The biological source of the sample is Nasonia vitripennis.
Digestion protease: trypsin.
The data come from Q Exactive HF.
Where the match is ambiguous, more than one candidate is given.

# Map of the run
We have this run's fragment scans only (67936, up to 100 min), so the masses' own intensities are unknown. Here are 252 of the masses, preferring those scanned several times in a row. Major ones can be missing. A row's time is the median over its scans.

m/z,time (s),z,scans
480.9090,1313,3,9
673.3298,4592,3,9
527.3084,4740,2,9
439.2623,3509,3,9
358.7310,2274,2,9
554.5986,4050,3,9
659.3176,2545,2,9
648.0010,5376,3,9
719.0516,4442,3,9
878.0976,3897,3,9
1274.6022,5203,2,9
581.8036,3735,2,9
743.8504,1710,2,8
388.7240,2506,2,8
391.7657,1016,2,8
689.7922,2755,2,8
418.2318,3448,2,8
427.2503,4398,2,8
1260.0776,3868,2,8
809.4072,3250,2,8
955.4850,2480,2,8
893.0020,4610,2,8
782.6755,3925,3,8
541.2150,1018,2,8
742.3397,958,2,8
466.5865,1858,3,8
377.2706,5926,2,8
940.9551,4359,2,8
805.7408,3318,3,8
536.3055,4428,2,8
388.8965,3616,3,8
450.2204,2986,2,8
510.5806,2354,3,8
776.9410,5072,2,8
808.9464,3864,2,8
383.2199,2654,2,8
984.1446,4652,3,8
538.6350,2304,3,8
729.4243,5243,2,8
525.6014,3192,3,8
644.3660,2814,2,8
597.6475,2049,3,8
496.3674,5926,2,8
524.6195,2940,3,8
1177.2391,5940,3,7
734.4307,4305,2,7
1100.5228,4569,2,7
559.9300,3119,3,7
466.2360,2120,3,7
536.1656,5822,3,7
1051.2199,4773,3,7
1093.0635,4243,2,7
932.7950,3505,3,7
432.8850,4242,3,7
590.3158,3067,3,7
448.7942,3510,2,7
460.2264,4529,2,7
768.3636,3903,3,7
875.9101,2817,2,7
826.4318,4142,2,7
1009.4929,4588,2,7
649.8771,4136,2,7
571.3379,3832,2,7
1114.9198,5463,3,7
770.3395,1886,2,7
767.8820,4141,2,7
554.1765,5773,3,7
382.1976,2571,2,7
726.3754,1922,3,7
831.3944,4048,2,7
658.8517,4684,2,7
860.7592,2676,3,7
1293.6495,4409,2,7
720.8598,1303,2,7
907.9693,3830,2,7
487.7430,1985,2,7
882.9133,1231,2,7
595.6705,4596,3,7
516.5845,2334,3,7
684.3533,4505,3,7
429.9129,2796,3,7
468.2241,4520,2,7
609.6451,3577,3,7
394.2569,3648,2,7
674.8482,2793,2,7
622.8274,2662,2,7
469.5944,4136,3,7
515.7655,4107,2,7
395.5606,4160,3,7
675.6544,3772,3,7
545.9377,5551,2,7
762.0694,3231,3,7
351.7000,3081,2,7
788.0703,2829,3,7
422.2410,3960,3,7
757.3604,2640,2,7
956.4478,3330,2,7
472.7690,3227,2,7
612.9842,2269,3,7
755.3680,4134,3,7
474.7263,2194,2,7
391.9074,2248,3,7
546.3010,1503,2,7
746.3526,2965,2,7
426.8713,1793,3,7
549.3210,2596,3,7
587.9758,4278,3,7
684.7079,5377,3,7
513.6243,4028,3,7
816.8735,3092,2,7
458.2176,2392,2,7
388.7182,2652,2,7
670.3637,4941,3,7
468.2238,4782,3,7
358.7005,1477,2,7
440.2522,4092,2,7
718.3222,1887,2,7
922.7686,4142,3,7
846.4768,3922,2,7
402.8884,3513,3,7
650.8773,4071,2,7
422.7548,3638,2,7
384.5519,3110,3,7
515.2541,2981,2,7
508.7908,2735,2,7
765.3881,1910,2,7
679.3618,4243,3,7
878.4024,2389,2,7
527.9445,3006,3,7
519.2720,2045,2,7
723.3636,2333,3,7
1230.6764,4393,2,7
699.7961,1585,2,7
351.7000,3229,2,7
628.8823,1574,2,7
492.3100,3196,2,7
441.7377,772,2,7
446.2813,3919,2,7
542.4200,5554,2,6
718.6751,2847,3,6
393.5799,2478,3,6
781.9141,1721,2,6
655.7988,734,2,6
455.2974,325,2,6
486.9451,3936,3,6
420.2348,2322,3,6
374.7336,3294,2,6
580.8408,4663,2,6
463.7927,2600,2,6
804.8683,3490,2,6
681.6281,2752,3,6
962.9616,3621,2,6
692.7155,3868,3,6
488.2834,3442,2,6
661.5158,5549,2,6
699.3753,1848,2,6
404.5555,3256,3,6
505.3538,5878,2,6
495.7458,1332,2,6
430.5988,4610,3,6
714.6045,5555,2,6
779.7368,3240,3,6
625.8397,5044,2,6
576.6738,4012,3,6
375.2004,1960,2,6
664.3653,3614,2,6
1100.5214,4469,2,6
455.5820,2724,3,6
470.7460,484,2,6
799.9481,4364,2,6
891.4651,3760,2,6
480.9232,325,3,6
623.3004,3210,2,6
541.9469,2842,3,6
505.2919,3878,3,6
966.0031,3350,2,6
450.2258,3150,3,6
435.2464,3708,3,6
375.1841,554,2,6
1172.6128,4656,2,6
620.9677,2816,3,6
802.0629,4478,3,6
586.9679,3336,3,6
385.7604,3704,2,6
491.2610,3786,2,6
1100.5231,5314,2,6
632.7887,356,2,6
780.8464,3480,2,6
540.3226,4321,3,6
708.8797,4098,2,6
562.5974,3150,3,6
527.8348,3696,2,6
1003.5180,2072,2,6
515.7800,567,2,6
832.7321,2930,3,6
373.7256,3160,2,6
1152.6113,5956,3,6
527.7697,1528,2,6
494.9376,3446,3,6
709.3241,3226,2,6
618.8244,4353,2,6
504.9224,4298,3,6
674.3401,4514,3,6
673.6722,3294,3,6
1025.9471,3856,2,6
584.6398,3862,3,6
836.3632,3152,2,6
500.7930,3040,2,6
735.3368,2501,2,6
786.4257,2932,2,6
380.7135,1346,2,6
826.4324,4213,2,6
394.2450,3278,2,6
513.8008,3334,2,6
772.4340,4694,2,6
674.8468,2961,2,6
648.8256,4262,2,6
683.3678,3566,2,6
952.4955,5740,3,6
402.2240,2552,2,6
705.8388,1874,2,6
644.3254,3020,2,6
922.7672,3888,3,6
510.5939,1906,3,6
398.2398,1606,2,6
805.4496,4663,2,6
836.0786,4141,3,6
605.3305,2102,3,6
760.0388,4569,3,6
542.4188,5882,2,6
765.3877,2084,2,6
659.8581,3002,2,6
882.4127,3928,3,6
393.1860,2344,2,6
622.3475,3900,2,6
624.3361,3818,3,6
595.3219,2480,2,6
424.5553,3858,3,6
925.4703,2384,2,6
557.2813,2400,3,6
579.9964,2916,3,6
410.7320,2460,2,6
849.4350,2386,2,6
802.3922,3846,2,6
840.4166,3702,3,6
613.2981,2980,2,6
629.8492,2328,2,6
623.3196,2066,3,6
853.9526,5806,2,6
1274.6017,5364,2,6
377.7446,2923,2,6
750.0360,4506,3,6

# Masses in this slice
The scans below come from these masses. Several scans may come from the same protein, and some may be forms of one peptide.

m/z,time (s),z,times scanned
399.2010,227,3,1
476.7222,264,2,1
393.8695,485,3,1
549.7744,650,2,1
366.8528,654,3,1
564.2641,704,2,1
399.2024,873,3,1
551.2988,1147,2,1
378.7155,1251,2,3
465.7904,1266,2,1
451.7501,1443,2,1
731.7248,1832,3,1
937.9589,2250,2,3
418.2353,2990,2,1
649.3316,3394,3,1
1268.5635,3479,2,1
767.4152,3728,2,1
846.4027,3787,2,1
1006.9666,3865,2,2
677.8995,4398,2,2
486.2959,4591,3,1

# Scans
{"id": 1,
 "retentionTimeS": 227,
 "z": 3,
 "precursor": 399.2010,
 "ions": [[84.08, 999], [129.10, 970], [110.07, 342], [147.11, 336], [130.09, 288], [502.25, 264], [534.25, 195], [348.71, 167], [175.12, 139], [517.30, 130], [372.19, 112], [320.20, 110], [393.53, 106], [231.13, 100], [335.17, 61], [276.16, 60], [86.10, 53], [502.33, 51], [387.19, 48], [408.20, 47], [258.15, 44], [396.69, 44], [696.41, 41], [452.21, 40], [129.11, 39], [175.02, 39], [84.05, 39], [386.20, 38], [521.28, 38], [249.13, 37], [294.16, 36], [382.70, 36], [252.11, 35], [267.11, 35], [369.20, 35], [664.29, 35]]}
Sequence: KHEM[+15.9949]HLQEK [0.99]
Protein: UBX domain-containing protein 4 (A0A7M7G2K5)
Peaks accounted for:
ion	m/z
immonium E-H2O	84.05
immonium K-NH3	84.08
immonium L/I	86.10
immonium H	110.07
y1-H2O	129.10
y1-NH3	130.09
y1	147.11
b2-NH3	249.13
y2-H2O	258.15
y2	276.16
y3-H2O	386.20
y3-NH3	387.19
precursor-NH3+++	393.53
b7-NH3++	452.21
y8-CH4SO++	502.25
y4	517.30
y8++	534.25

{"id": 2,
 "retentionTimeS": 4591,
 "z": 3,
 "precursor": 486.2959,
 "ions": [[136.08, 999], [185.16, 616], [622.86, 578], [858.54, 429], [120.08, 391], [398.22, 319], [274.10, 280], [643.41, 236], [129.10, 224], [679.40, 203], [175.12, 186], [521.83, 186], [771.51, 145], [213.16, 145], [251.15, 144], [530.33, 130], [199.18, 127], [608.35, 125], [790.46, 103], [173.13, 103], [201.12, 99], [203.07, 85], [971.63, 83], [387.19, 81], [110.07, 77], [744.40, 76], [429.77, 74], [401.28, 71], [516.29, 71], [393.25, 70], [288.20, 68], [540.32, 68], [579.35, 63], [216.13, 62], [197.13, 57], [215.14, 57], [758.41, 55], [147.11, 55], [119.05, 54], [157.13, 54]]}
Sequence: VLSDALSKLEILR [0.99]
Protein: Phosphatidylinositol-3-phosphatase SAC1 (100122262, A0A7M7M838)
Peaks accounted for:
ion	m/z
int(LS-CO)	173.13
y1	175.12
a2	185.16
int(LS)	201.12
int(SD)	203.07
b2	213.16
int(SK)	216.13
int(SDA)	274.10
y2	288.20
int(LSDA)	387.19
y3	401.28
y7++	429.77
y9++	521.83
y4	530.33
y10++	579.35
y11++	622.86
y5	643.41
y12++	679.40
y6	771.51
y7	858.54
y8	971.63

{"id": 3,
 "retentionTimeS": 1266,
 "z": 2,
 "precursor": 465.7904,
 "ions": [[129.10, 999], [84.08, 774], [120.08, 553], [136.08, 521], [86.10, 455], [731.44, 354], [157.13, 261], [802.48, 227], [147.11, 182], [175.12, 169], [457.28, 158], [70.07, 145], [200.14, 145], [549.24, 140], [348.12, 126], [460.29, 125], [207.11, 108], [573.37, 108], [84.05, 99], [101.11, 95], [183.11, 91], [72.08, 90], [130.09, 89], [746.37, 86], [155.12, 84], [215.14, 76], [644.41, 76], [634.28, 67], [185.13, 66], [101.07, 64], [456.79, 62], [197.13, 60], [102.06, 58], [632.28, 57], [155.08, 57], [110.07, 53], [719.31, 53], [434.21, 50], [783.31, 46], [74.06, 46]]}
Sequence: KASALALTR [0.99]
Protein: Mitochondrial glutamate carrier 2 (A0A7M7HD32)
Peaks accounted for:
ion	m/z
immonium T	74.06
immonium K-NH3	84.08
immonium L/I	86.10
a1	101.11
y1	175.12
b2-NH3	183.11
b2	200.14
precursor-H2O++	456.79
precursor-NH3++	457.28
y4	460.29
y5	573.37
y6	644.41
y7	731.44
y8	802.48

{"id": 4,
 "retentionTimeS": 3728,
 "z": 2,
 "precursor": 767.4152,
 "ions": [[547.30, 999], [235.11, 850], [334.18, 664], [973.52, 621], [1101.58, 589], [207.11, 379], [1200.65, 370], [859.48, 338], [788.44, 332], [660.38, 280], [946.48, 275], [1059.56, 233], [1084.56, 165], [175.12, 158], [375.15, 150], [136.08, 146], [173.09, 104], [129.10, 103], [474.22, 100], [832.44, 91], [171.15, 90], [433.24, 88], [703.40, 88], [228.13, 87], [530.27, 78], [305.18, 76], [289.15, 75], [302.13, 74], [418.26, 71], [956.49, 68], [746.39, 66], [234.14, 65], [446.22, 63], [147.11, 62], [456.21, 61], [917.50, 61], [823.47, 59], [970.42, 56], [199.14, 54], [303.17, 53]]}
Sequence: AYVVQNAQLPFQR [0.99]
Protein: UBX domain-containing protein 4 (A0A7M7G2K5)
Peaks accounted for:
ion	m/z
immonium Y	136.08
int(VV-CO)	171.15
y1	175.12
int(VV)	199.14
a2	207.11
int(VQ)	228.13
b2	235.11
y2	303.17
b3	334.18
b4	433.24
y4-NH3	530.27
y4	547.30
y5	660.38
b7	746.39
y6	788.44
y7	859.48
y8-NH3	956.49
y8	973.52
y9-NH3	1084.56
y9	1101.58
y10	1200.65

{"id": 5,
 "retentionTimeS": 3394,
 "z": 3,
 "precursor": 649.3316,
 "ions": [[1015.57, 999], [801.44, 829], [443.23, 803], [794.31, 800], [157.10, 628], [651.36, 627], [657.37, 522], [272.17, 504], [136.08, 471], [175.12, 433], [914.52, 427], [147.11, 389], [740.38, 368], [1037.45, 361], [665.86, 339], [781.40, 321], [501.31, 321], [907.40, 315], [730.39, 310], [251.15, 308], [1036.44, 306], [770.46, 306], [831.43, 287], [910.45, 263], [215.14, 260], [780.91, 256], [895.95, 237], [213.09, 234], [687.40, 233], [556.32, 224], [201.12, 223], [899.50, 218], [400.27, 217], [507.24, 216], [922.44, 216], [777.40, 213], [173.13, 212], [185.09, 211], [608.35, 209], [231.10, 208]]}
Sequence: LHNTPPDFLQMPLHER as its M+1 isotope [0.85]
Protein: Phosphatidylinositol-3-phosphatase SAC1 (100122262, A0A7M7M838)
Peaks accounted for:
ion	m/z
y1	175.12
b2	251.15
y5	651.36
y12++	740.38
y7	910.45
b8	922.44

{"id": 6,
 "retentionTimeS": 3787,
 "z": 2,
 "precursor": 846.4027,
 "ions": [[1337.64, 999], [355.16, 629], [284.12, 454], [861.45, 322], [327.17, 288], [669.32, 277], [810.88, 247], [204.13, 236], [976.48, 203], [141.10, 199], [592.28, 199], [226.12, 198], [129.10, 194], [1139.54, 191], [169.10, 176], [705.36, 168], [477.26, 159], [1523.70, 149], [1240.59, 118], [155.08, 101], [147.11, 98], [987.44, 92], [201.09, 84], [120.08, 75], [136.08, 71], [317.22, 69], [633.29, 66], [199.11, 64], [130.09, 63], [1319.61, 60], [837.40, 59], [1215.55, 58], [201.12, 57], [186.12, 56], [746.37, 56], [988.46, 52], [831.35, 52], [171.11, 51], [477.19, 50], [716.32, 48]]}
Sequence: APGEPTYDGVIDC[+57.0215]IGK [0.99]
Protein: Mitochondrial glutamate carrier 2 (A0A7M7HD32)
Peaks accounted for:
ion	m/z
y1-H2O	129.10
y1-NH3	130.09
immonium Y	136.08
a2	141.10
y1	147.11
int(PG)	155.08
b2	169.10
int(IG)	171.11
y2-H2O	186.12
int(PT)	199.11
y2	204.13
b3	226.12
int(PGE)	284.12
y3	317.22
a4	327.17
b4	355.16
y5	592.28
int(PTYDGV)	633.29
y12++	669.32
y6	705.36
b7	716.32
y15++	810.88
b8	831.35
precursor-H2O++	837.40
y8	861.45
y9	976.48
b10	987.44
y10	1139.54
b12	1215.55
y11	1240.59
y12	1337.64
y14	1523.70

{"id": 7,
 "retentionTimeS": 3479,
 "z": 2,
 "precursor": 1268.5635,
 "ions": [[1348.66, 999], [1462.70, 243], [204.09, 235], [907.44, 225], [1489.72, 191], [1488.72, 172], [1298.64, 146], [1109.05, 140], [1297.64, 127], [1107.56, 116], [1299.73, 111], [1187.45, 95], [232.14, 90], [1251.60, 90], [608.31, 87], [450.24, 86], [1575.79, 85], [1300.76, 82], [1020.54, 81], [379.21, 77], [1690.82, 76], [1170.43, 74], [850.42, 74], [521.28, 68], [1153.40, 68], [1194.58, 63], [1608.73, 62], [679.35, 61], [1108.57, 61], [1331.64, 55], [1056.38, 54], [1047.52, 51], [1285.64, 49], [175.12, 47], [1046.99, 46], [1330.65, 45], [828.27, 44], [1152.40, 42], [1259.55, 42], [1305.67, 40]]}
Sequence: GGDNNSGNEDLNPGSSLGGNASAAFGR as its M+1 isotope [0.98]
Protein: UBX domain-containing protein 4 (A0A7M7G2K5)
Peaks accounted for:
ion	m/z
y1	175.12
y2	232.14
y3	379.21
y4	450.24
y5	521.28
y6	608.31
y7	679.35
b9-NH3	828.27
y9	850.42
y10	907.44
b11-NH3	1056.38
y12	1107.56
b12-NH3	1170.43
b12	1187.45
y13	1194.58
y14	1251.60
precursor-NH3++	1259.55
y15-H2O	1330.65
y15-NH3	1331.64
y15	1348.66
y16	1462.70
y17	1575.79
y18	1690.82

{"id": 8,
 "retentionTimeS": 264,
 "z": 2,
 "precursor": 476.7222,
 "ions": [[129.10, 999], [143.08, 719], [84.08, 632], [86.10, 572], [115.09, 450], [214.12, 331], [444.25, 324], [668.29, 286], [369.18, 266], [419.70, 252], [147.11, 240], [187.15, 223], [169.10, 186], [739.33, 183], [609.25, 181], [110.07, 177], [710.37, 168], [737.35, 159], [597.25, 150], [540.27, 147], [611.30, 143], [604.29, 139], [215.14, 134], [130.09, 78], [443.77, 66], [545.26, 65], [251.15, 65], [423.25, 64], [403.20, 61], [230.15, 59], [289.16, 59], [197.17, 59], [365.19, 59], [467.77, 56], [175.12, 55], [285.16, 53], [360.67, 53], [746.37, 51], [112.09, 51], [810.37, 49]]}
Sequence: AAAAATDM[+15.9949]SK [0.99]
Protein: UBX domain-containing protein 4 (A0A7M7G2K5)
Peaks accounted for:
ion	m/z
immonium K-NH3	84.08
a2	115.09
y1-H2O	129.10
y1-NH3	130.09
b2	143.08
y1	147.11
b3	214.12
b4	285.16
y5	597.25
y6-CH4SO	604.29
y6	668.29
y7	739.33
y8-CH4SO	746.37
y8	810.37

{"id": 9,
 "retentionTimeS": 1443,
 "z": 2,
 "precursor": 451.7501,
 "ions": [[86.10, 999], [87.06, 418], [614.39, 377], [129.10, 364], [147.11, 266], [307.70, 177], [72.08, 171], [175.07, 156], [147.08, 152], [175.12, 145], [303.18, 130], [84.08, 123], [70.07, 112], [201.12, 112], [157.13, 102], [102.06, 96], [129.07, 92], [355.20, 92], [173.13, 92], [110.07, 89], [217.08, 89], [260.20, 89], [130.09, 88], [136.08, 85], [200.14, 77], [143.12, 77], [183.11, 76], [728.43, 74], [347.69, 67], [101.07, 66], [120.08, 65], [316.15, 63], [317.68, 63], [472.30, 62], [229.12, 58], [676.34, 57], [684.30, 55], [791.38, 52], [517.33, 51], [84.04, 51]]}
Sequence: SSNPASVIK [0.99]
Protein: UBX domain-containing protein 4 (A0A7M7G2K5)
Peaks accounted for:
ion	m/z
immonium P	70.07
immonium V	72.08
immonium K-NH3	84.08
immonium L/I	86.10
immonium N	87.06
y1-H2O	129.10
y1-NH3	130.09
a2	147.08
y1	147.11
b2	175.07
y2	260.20
y6++	307.70
int(PASV)	355.20
y5	517.33
y6	614.39
y7	728.43

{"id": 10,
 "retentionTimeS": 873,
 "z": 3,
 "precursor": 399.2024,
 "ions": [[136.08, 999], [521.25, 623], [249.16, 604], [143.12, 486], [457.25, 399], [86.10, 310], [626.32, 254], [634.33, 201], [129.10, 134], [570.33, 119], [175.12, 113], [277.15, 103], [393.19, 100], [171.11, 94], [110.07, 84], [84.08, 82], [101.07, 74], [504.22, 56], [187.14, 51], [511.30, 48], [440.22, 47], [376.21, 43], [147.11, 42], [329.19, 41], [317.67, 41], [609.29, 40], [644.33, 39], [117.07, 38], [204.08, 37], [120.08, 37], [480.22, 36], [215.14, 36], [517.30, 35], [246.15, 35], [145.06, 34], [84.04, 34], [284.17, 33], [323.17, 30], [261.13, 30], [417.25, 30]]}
Sequence: KHEM[+15.9949]HLQEK [0.45]
Protein: UBX domain-containing protein 4 (A0A7M7G2K5), if the peptide is right
Peaks accounted for:
ion	m/z
immonium E-H2O	84.04
immonium K-NH3	84.08
immonium L/I	86.10
immonium Q	101.07
immonium H	110.07
y1-H2O	129.10
y1	147.11
precursor-H2O+++	393.19
y4	517.30

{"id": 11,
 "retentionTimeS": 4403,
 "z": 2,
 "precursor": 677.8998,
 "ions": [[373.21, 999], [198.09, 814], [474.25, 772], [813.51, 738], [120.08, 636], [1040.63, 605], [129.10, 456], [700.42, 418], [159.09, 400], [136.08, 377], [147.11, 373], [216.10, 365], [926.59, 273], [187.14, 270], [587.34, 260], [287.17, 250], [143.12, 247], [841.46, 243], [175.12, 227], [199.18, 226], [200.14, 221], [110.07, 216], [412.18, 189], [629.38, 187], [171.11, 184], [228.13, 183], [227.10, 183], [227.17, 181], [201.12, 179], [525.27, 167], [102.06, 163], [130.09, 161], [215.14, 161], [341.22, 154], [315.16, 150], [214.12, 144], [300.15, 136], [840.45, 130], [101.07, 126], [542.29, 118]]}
Sequence: GSAVNILLITPEK [0.99]
Protein: Mitochondrial glutamate carrier 2 (A0A7M7HD32)
Peaks accounted for:
ion	m/z
immonium E	102.06
y1-H2O	129.10
y1-NH3	130.09
int(AV-CO)	143.12
y1	147.11
int(AV)	171.11
int(IT-CO)	187.14
b3-H2O	198.09
int(IL-CO)	199.18
int(NI-CO)	200.14
int(VN)	214.12
int(IT)	215.14
b3	216.10
int(PE)	227.10
int(IL)	227.17
int(NI)	228.13
a4	287.17
b4	315.16
int(NIL)	341.22
y3	373.21
b5-NH3	412.18
y4	474.25
b6-NH3	525.27
b6	542.29
y5	587.34
y6	700.42
y7	813.51
y8	926.59
y9	1040.63

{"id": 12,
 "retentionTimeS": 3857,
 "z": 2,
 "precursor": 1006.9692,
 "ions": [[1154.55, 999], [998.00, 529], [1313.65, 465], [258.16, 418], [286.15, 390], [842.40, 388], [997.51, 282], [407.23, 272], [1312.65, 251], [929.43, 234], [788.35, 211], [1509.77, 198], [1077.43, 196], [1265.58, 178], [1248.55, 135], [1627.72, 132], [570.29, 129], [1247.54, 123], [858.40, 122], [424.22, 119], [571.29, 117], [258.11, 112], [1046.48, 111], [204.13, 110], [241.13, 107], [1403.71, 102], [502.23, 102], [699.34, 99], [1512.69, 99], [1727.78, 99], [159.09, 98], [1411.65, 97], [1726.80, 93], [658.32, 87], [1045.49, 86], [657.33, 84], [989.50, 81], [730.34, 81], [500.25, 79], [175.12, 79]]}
Sequence: no confident match

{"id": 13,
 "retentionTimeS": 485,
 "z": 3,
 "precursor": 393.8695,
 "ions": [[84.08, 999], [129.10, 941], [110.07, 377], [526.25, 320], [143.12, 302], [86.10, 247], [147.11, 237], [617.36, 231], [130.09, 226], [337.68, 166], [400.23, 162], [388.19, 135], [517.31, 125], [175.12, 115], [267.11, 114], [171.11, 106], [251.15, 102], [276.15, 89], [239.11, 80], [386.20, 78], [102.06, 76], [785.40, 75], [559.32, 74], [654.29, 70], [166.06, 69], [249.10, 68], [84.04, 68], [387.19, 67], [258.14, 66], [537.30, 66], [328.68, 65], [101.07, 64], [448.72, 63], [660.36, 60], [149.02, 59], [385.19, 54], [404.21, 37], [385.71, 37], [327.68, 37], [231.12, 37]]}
Against scan 1, this peptide measures about 15.99 Da lighter. The peaks in common include scan 1's y1, y2 and y4.
Sequence: KHEMHLQEK [0.99]
Protein: UBX domain-containing protein 4 (A0A7M7G2K5)
Peaks accounted for:
ion	m/z
immonium E-H2O	84.04
immonium K-NH3	84.08
immonium L/I	86.10
immonium Q	101.07
immonium E	102.06
immonium H	110.07
y1-H2O	129.10
y1-NH3	130.09
y1	147.11
y2-H2O	258.14
y2	276.15
y5++	327.68
y3-H2O	386.20
y3-NH3	387.19
precursor-NH3+++	388.19
y3	404.21
y7-H2O++	448.72
y4	517.31
b4	526.25
y6	785.40

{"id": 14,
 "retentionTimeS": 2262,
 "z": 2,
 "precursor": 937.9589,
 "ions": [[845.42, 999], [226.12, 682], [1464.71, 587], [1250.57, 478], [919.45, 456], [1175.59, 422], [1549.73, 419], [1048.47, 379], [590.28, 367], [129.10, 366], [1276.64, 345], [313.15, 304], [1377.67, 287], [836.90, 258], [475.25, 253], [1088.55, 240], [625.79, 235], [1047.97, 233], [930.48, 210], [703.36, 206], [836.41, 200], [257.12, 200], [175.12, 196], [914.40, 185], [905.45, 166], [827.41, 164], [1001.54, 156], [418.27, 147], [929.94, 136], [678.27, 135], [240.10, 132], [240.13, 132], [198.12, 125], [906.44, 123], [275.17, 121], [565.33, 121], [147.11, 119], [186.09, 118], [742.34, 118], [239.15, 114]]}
Sequence: ANPQSTTSSANLIDAEQK [0.99]
Protein: UBX domain-containing protein 4 (A0A7M7G2K5)
Peaks accounted for:
ion	m/z
y1-H2O	129.10
y1	147.11
b2	186.09
int(PQ-CO)	198.12
int(PQ)	226.12
y2	275.17
int(PQS)	313.15
y4	475.25
y5	590.28
y6	703.36
y16-H2O++	836.41
y16-NH3++	836.90
y16++	845.42
y8	930.48
y9	1001.54
y10	1088.55
y11	1175.59
y12	1276.64
y13	1377.67
y14	1464.71

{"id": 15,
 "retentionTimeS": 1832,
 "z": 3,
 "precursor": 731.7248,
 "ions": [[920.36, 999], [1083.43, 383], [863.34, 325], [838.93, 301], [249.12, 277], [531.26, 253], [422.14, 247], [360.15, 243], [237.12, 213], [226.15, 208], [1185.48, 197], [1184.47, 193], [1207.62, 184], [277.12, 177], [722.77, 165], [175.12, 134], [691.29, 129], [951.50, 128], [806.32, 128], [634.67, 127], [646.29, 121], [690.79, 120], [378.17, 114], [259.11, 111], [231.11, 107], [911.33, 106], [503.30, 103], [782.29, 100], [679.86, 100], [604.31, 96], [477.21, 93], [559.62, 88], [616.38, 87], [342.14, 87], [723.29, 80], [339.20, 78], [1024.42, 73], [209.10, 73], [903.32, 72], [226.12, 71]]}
Sequence: YKPKPQIMPNENHLVASAR [0.90]
Protein: Phosphatidylinositol-3-phosphatase SAC1 (100122262, A0A7M7M838)
Peaks accounted for:
ion	m/z
y1	175.12
y5	503.30
y11++	604.31
y6	616.38
y17+++	634.67
y15++	838.93
y17++	951.50
y11	1207.62
Looks chimeric with: EFTYGGC[+57.0215]DGNANR (2+), giving b2 277.12, b3 378.17, y5 531.26, y6 646.29, y7 806.32, y8 863.34, y9 920.36, y10 1083.43, y11 1184.47

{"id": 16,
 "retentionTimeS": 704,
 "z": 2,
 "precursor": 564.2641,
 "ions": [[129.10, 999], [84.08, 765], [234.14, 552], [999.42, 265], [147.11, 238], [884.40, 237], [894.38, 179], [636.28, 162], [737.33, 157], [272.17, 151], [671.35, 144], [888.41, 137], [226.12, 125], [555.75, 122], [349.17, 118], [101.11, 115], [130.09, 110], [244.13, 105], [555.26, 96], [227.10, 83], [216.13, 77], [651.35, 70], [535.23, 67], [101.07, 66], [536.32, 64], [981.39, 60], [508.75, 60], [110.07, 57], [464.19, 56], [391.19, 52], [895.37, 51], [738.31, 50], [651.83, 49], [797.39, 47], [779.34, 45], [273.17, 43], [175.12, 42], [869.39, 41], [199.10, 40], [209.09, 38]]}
Sequence: KDFTTADDSK [0.99]
Protein: UBX domain-containing protein 4 (A0A7M7G2K5)
Peaks accounted for:
ion	m/z
immonium K-NH3	84.08
a1	101.11
y1-H2O	129.10
y1-NH3	130.09
y1	147.11
a2	216.13
b2-H2O	226.12
b2-NH3	227.10
y2	234.14
b2	244.13
y3	349.17
y5	535.23
precursor-H2O++	555.26
precursor-NH3++	555.75
y6	636.28
y7	737.33
y8	884.40
b8	894.38
y9	999.42

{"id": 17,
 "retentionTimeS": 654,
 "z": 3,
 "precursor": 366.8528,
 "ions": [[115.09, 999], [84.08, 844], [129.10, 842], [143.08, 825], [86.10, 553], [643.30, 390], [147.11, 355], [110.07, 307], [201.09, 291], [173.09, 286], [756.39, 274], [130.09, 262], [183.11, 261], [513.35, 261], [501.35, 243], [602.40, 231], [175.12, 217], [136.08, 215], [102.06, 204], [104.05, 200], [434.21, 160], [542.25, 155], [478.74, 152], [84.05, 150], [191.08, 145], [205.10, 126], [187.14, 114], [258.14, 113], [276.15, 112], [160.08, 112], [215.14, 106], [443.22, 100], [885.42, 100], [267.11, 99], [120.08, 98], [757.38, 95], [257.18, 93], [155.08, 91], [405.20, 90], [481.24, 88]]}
Sequence: AAAEITHEEK [0.99]
Protein: UBX domain-containing protein 4 (A0A7M7G2K5)
Peaks accounted for:
ion	m/z
immonium E-H2O	84.05
immonium K-NH3	84.08
immonium L/I	86.10
immonium E	102.06
immonium H	110.07
a2	115.09
y1-H2O	129.10
y1-NH3	130.09
b2	143.08
y1	147.11
int(AE-CO)	173.09
int(IT-CO)	187.14
int(AE)	201.09
int(IT)	215.14
y2-H2O	258.14
int(HE)	267.11
y2	276.15
y3	405.20
y7-H2O++	434.21
y7++	443.22
y8++	478.74
int(EITH)	481.24
y4	542.25
y5	643.30
y6	756.39
y7	885.42

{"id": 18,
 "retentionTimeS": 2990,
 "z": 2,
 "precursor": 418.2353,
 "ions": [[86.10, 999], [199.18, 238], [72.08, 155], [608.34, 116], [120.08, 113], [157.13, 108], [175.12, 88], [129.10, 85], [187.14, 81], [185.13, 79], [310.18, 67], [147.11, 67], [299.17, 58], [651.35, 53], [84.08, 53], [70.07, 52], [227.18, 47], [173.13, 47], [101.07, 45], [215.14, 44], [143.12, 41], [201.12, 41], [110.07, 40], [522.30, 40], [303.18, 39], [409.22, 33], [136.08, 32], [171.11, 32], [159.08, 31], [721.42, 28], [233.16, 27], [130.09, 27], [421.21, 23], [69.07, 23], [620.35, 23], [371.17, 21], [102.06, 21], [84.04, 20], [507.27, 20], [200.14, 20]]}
Sequence: LAELSFR [0.45]; else IAELSFR [0.45]
Protein: Serine/threonine-protein phosphatase PGAM5, mitochondrial (A0A7M6W8E6)
Fragments explained for the first candidate:
ion	m/z
immonium E-H2O	84.04
immonium L/I	86.10
immonium E	102.06
immonium F	120.08
a2	157.13
int(LS-CO)	173.13
y1	175.12
b2	185.13
int(LS)	201.12
y3	409.22
y4	522.30
y5	651.35

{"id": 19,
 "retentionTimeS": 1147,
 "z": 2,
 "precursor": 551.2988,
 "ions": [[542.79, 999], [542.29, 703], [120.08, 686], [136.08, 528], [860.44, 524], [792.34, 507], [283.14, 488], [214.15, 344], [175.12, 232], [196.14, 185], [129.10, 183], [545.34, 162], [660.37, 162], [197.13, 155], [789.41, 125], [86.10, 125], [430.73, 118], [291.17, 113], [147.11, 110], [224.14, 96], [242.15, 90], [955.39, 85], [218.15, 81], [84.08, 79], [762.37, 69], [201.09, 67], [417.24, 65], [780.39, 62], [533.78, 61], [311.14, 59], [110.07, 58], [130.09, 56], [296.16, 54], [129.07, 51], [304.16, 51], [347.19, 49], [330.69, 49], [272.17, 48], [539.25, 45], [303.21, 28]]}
Sequence: QIAEDKLER [0.99]
Protein: UBX domain-containing protein 4 (A0A7M7G2K5)
Peaks accounted for:
ion	m/z
immonium K-NH3	84.08
immonium L/I	86.10
y1	175.12
int(AE)	201.09
a2	214.15
b2-H2O	224.14
b2	242.15
b3-NH3	296.16
y2	304.16
y5++	330.69
y3	417.24
y7++	430.73
b5-H2O	539.25
precursor-H2O++	542.29
precursor-NH3++	542.79
y4	545.34
y5	660.37
y6	789.41
y7	860.44

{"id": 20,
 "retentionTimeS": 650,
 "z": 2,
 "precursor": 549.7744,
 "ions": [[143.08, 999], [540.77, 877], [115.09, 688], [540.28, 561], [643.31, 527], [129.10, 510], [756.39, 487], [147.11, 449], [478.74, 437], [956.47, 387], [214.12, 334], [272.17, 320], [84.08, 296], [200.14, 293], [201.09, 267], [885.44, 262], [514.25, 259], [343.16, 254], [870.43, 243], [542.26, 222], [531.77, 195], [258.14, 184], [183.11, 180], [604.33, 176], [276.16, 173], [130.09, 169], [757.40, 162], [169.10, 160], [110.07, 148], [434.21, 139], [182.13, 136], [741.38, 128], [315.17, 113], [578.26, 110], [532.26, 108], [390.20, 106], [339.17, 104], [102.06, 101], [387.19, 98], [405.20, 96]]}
Same neutral mass as scan 17, at another charge and at about the same time. The peaks in common include scan 17's y1, y2, y3, y4, y5, y6, y7 and y8++.
Sequence: AAAEITHEEK [0.99]
Protein: UBX domain-containing protein 4 (A0A7M7G2K5)
Peaks accounted for:
ion	m/z
immonium K-NH3	84.08
immonium E	102.06
immonium H	110.07
a2	115.09
y1-H2O	129.10
y1-NH3	130.09
b2	143.08
y1	147.11
int(AE)	201.09
b3	214.12
y2-H2O	258.14
y2	276.16
a4	315.17
b4	343.16
y3-H2O	387.19
y3	405.20
y7-H2O++	434.21
y8++	478.74
y9++	514.25
precursor-H2O++	540.77
y4	542.26
y5	643.31
y6	756.39
y7	885.44
y8	956.47

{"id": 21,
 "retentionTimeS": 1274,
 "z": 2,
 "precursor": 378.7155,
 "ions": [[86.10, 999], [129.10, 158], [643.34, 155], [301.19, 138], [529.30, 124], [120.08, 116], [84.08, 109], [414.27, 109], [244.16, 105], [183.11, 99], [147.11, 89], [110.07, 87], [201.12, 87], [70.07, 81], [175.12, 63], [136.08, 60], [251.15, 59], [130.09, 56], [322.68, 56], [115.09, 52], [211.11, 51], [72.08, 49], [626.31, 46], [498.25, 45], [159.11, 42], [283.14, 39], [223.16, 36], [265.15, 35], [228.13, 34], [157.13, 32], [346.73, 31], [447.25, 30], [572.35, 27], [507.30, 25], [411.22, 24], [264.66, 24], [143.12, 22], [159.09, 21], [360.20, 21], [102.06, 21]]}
Sequence: LNDLGPK [0.99]
Protein: Mitochondrial glutamate carrier 2 (A0A7M7HD32)
Peaks accounted for:
ion	m/z
immonium P	70.07
immonium K-NH3	84.08
immonium L/I	86.10
y1-H2O	129.10
y1-NH3	130.09
y1	147.11
b2-NH3	211.11
b2	228.13
y2	244.16
y5++	265.15
y3	301.19
y4	414.27
y5	529.30
y6-NH3	626.31
y6	643.34

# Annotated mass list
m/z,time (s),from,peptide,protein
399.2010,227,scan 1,KHEM[+15.9949]HLQEK,UBX domain-containing protein 4 (A0A7M7G2K5)
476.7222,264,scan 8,AAAAATDM[+15.9949]SK,UBX domain-containing protein 4 (A0A7M7G2K5)
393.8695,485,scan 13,KHEMHLQEK,UBX domain-containing protein 4 (A0A7M7G2K5)
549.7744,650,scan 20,AAAEITHEEK,UBX domain-containing protein 4 (A0A7M7G2K5)
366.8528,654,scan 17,AAAEITHEEK,UBX domain-containing protein 4 (A0A7M7G2K5)
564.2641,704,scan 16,KDFTTADDSK,UBX domain-containing protein 4 (A0A7M7G2K5)
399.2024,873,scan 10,KHEM[+15.9949]HLQEK (only a guess),"UBX domain-containing protein 4 (A0A7M7G2K5), if the peptide is right"
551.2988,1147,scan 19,QIAEDKLER,UBX domain-containing protein 4 (A0A7M7G2K5)
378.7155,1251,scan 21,LNDLGPK,Mitochondrial glutamate carrier 2 (A0A7M7HD32)
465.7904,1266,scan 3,KASALALTR,Mitochondrial glutamate carrier 2 (A0A7M7HD32)
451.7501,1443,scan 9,SSNPASVIK,UBX domain-containing protein 4 (A0A7M7G2K5)
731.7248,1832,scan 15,YKPKPQIMPNENHLVASAR,Phosphatidylinositol-3-phosphatase SAC1 (A0A7M7M838)
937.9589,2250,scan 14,ANPQSTTSSANLIDAEQK,UBX domain-containing protein 4 (A0A7M7G2K5)
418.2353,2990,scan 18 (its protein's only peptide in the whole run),LAELSFR (I or L uncertain),"Serine/threonine-protein phosphatase PGAM5, mitochondrial (A0A7M6W8E6) (rests on one peptide)"
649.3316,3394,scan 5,LHNTPPDFLQMPLHER as its M+1 isotope,Phosphatidylinositol-3-phosphatase SAC1 (A0A7M7M838)
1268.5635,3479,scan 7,GGDNNSGNEDLNPGSSLGGNASAAFGR as its M+1 isotope,UBX domain-containing protein 4 (A0A7M7G2K5)
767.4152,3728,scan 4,AYVVQNAQLPFQR,UBX domain-containing protein 4 (A0A7M7G2K5)
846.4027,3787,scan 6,APGEPTYDGVIDC[+57.0215]IGK,Mitochondrial glutamate carrier 2 (A0A7M7HD32)
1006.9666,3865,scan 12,unknown,-
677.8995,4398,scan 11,GSAVNILLITPEK,Mitochondrial glutamate carrier 2 (A0A7M7HD32)
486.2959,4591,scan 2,VLSDALSKLEILR,Phosphatidylinositol-3-phosphatase SAC1 (A0A7M7M838)

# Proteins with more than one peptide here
- Scans 1, 4, 7, 8, 9, 13, 14, 16, 17, 19 and 20: 9 peptides of UBX domain-containing protein 4 (A0A7M7G2K5). These scans cover residues 114-131, 178-187, 260-268, 271-279, 296-305, 333-345, 355-364, 384-392 and 428-454 of its 501 residues. Scan 10 may belong here too.
- Scans 2, 5 and 15: 3 peptides of Phosphatidylinositol-3-phosphatase SAC1 (100122262, A0A7M7M838). These scans cover residues 148-163, 274-292 and 409-421 of its 583 residues.
- Scans 3, 6, 11 and 21: 4 peptides of Mitochondrial glutamate carrier 2 (A0A7M7HD32). These scans cover residues 80-92, 168-176, 212-218 and 260-275 of its 319 residues.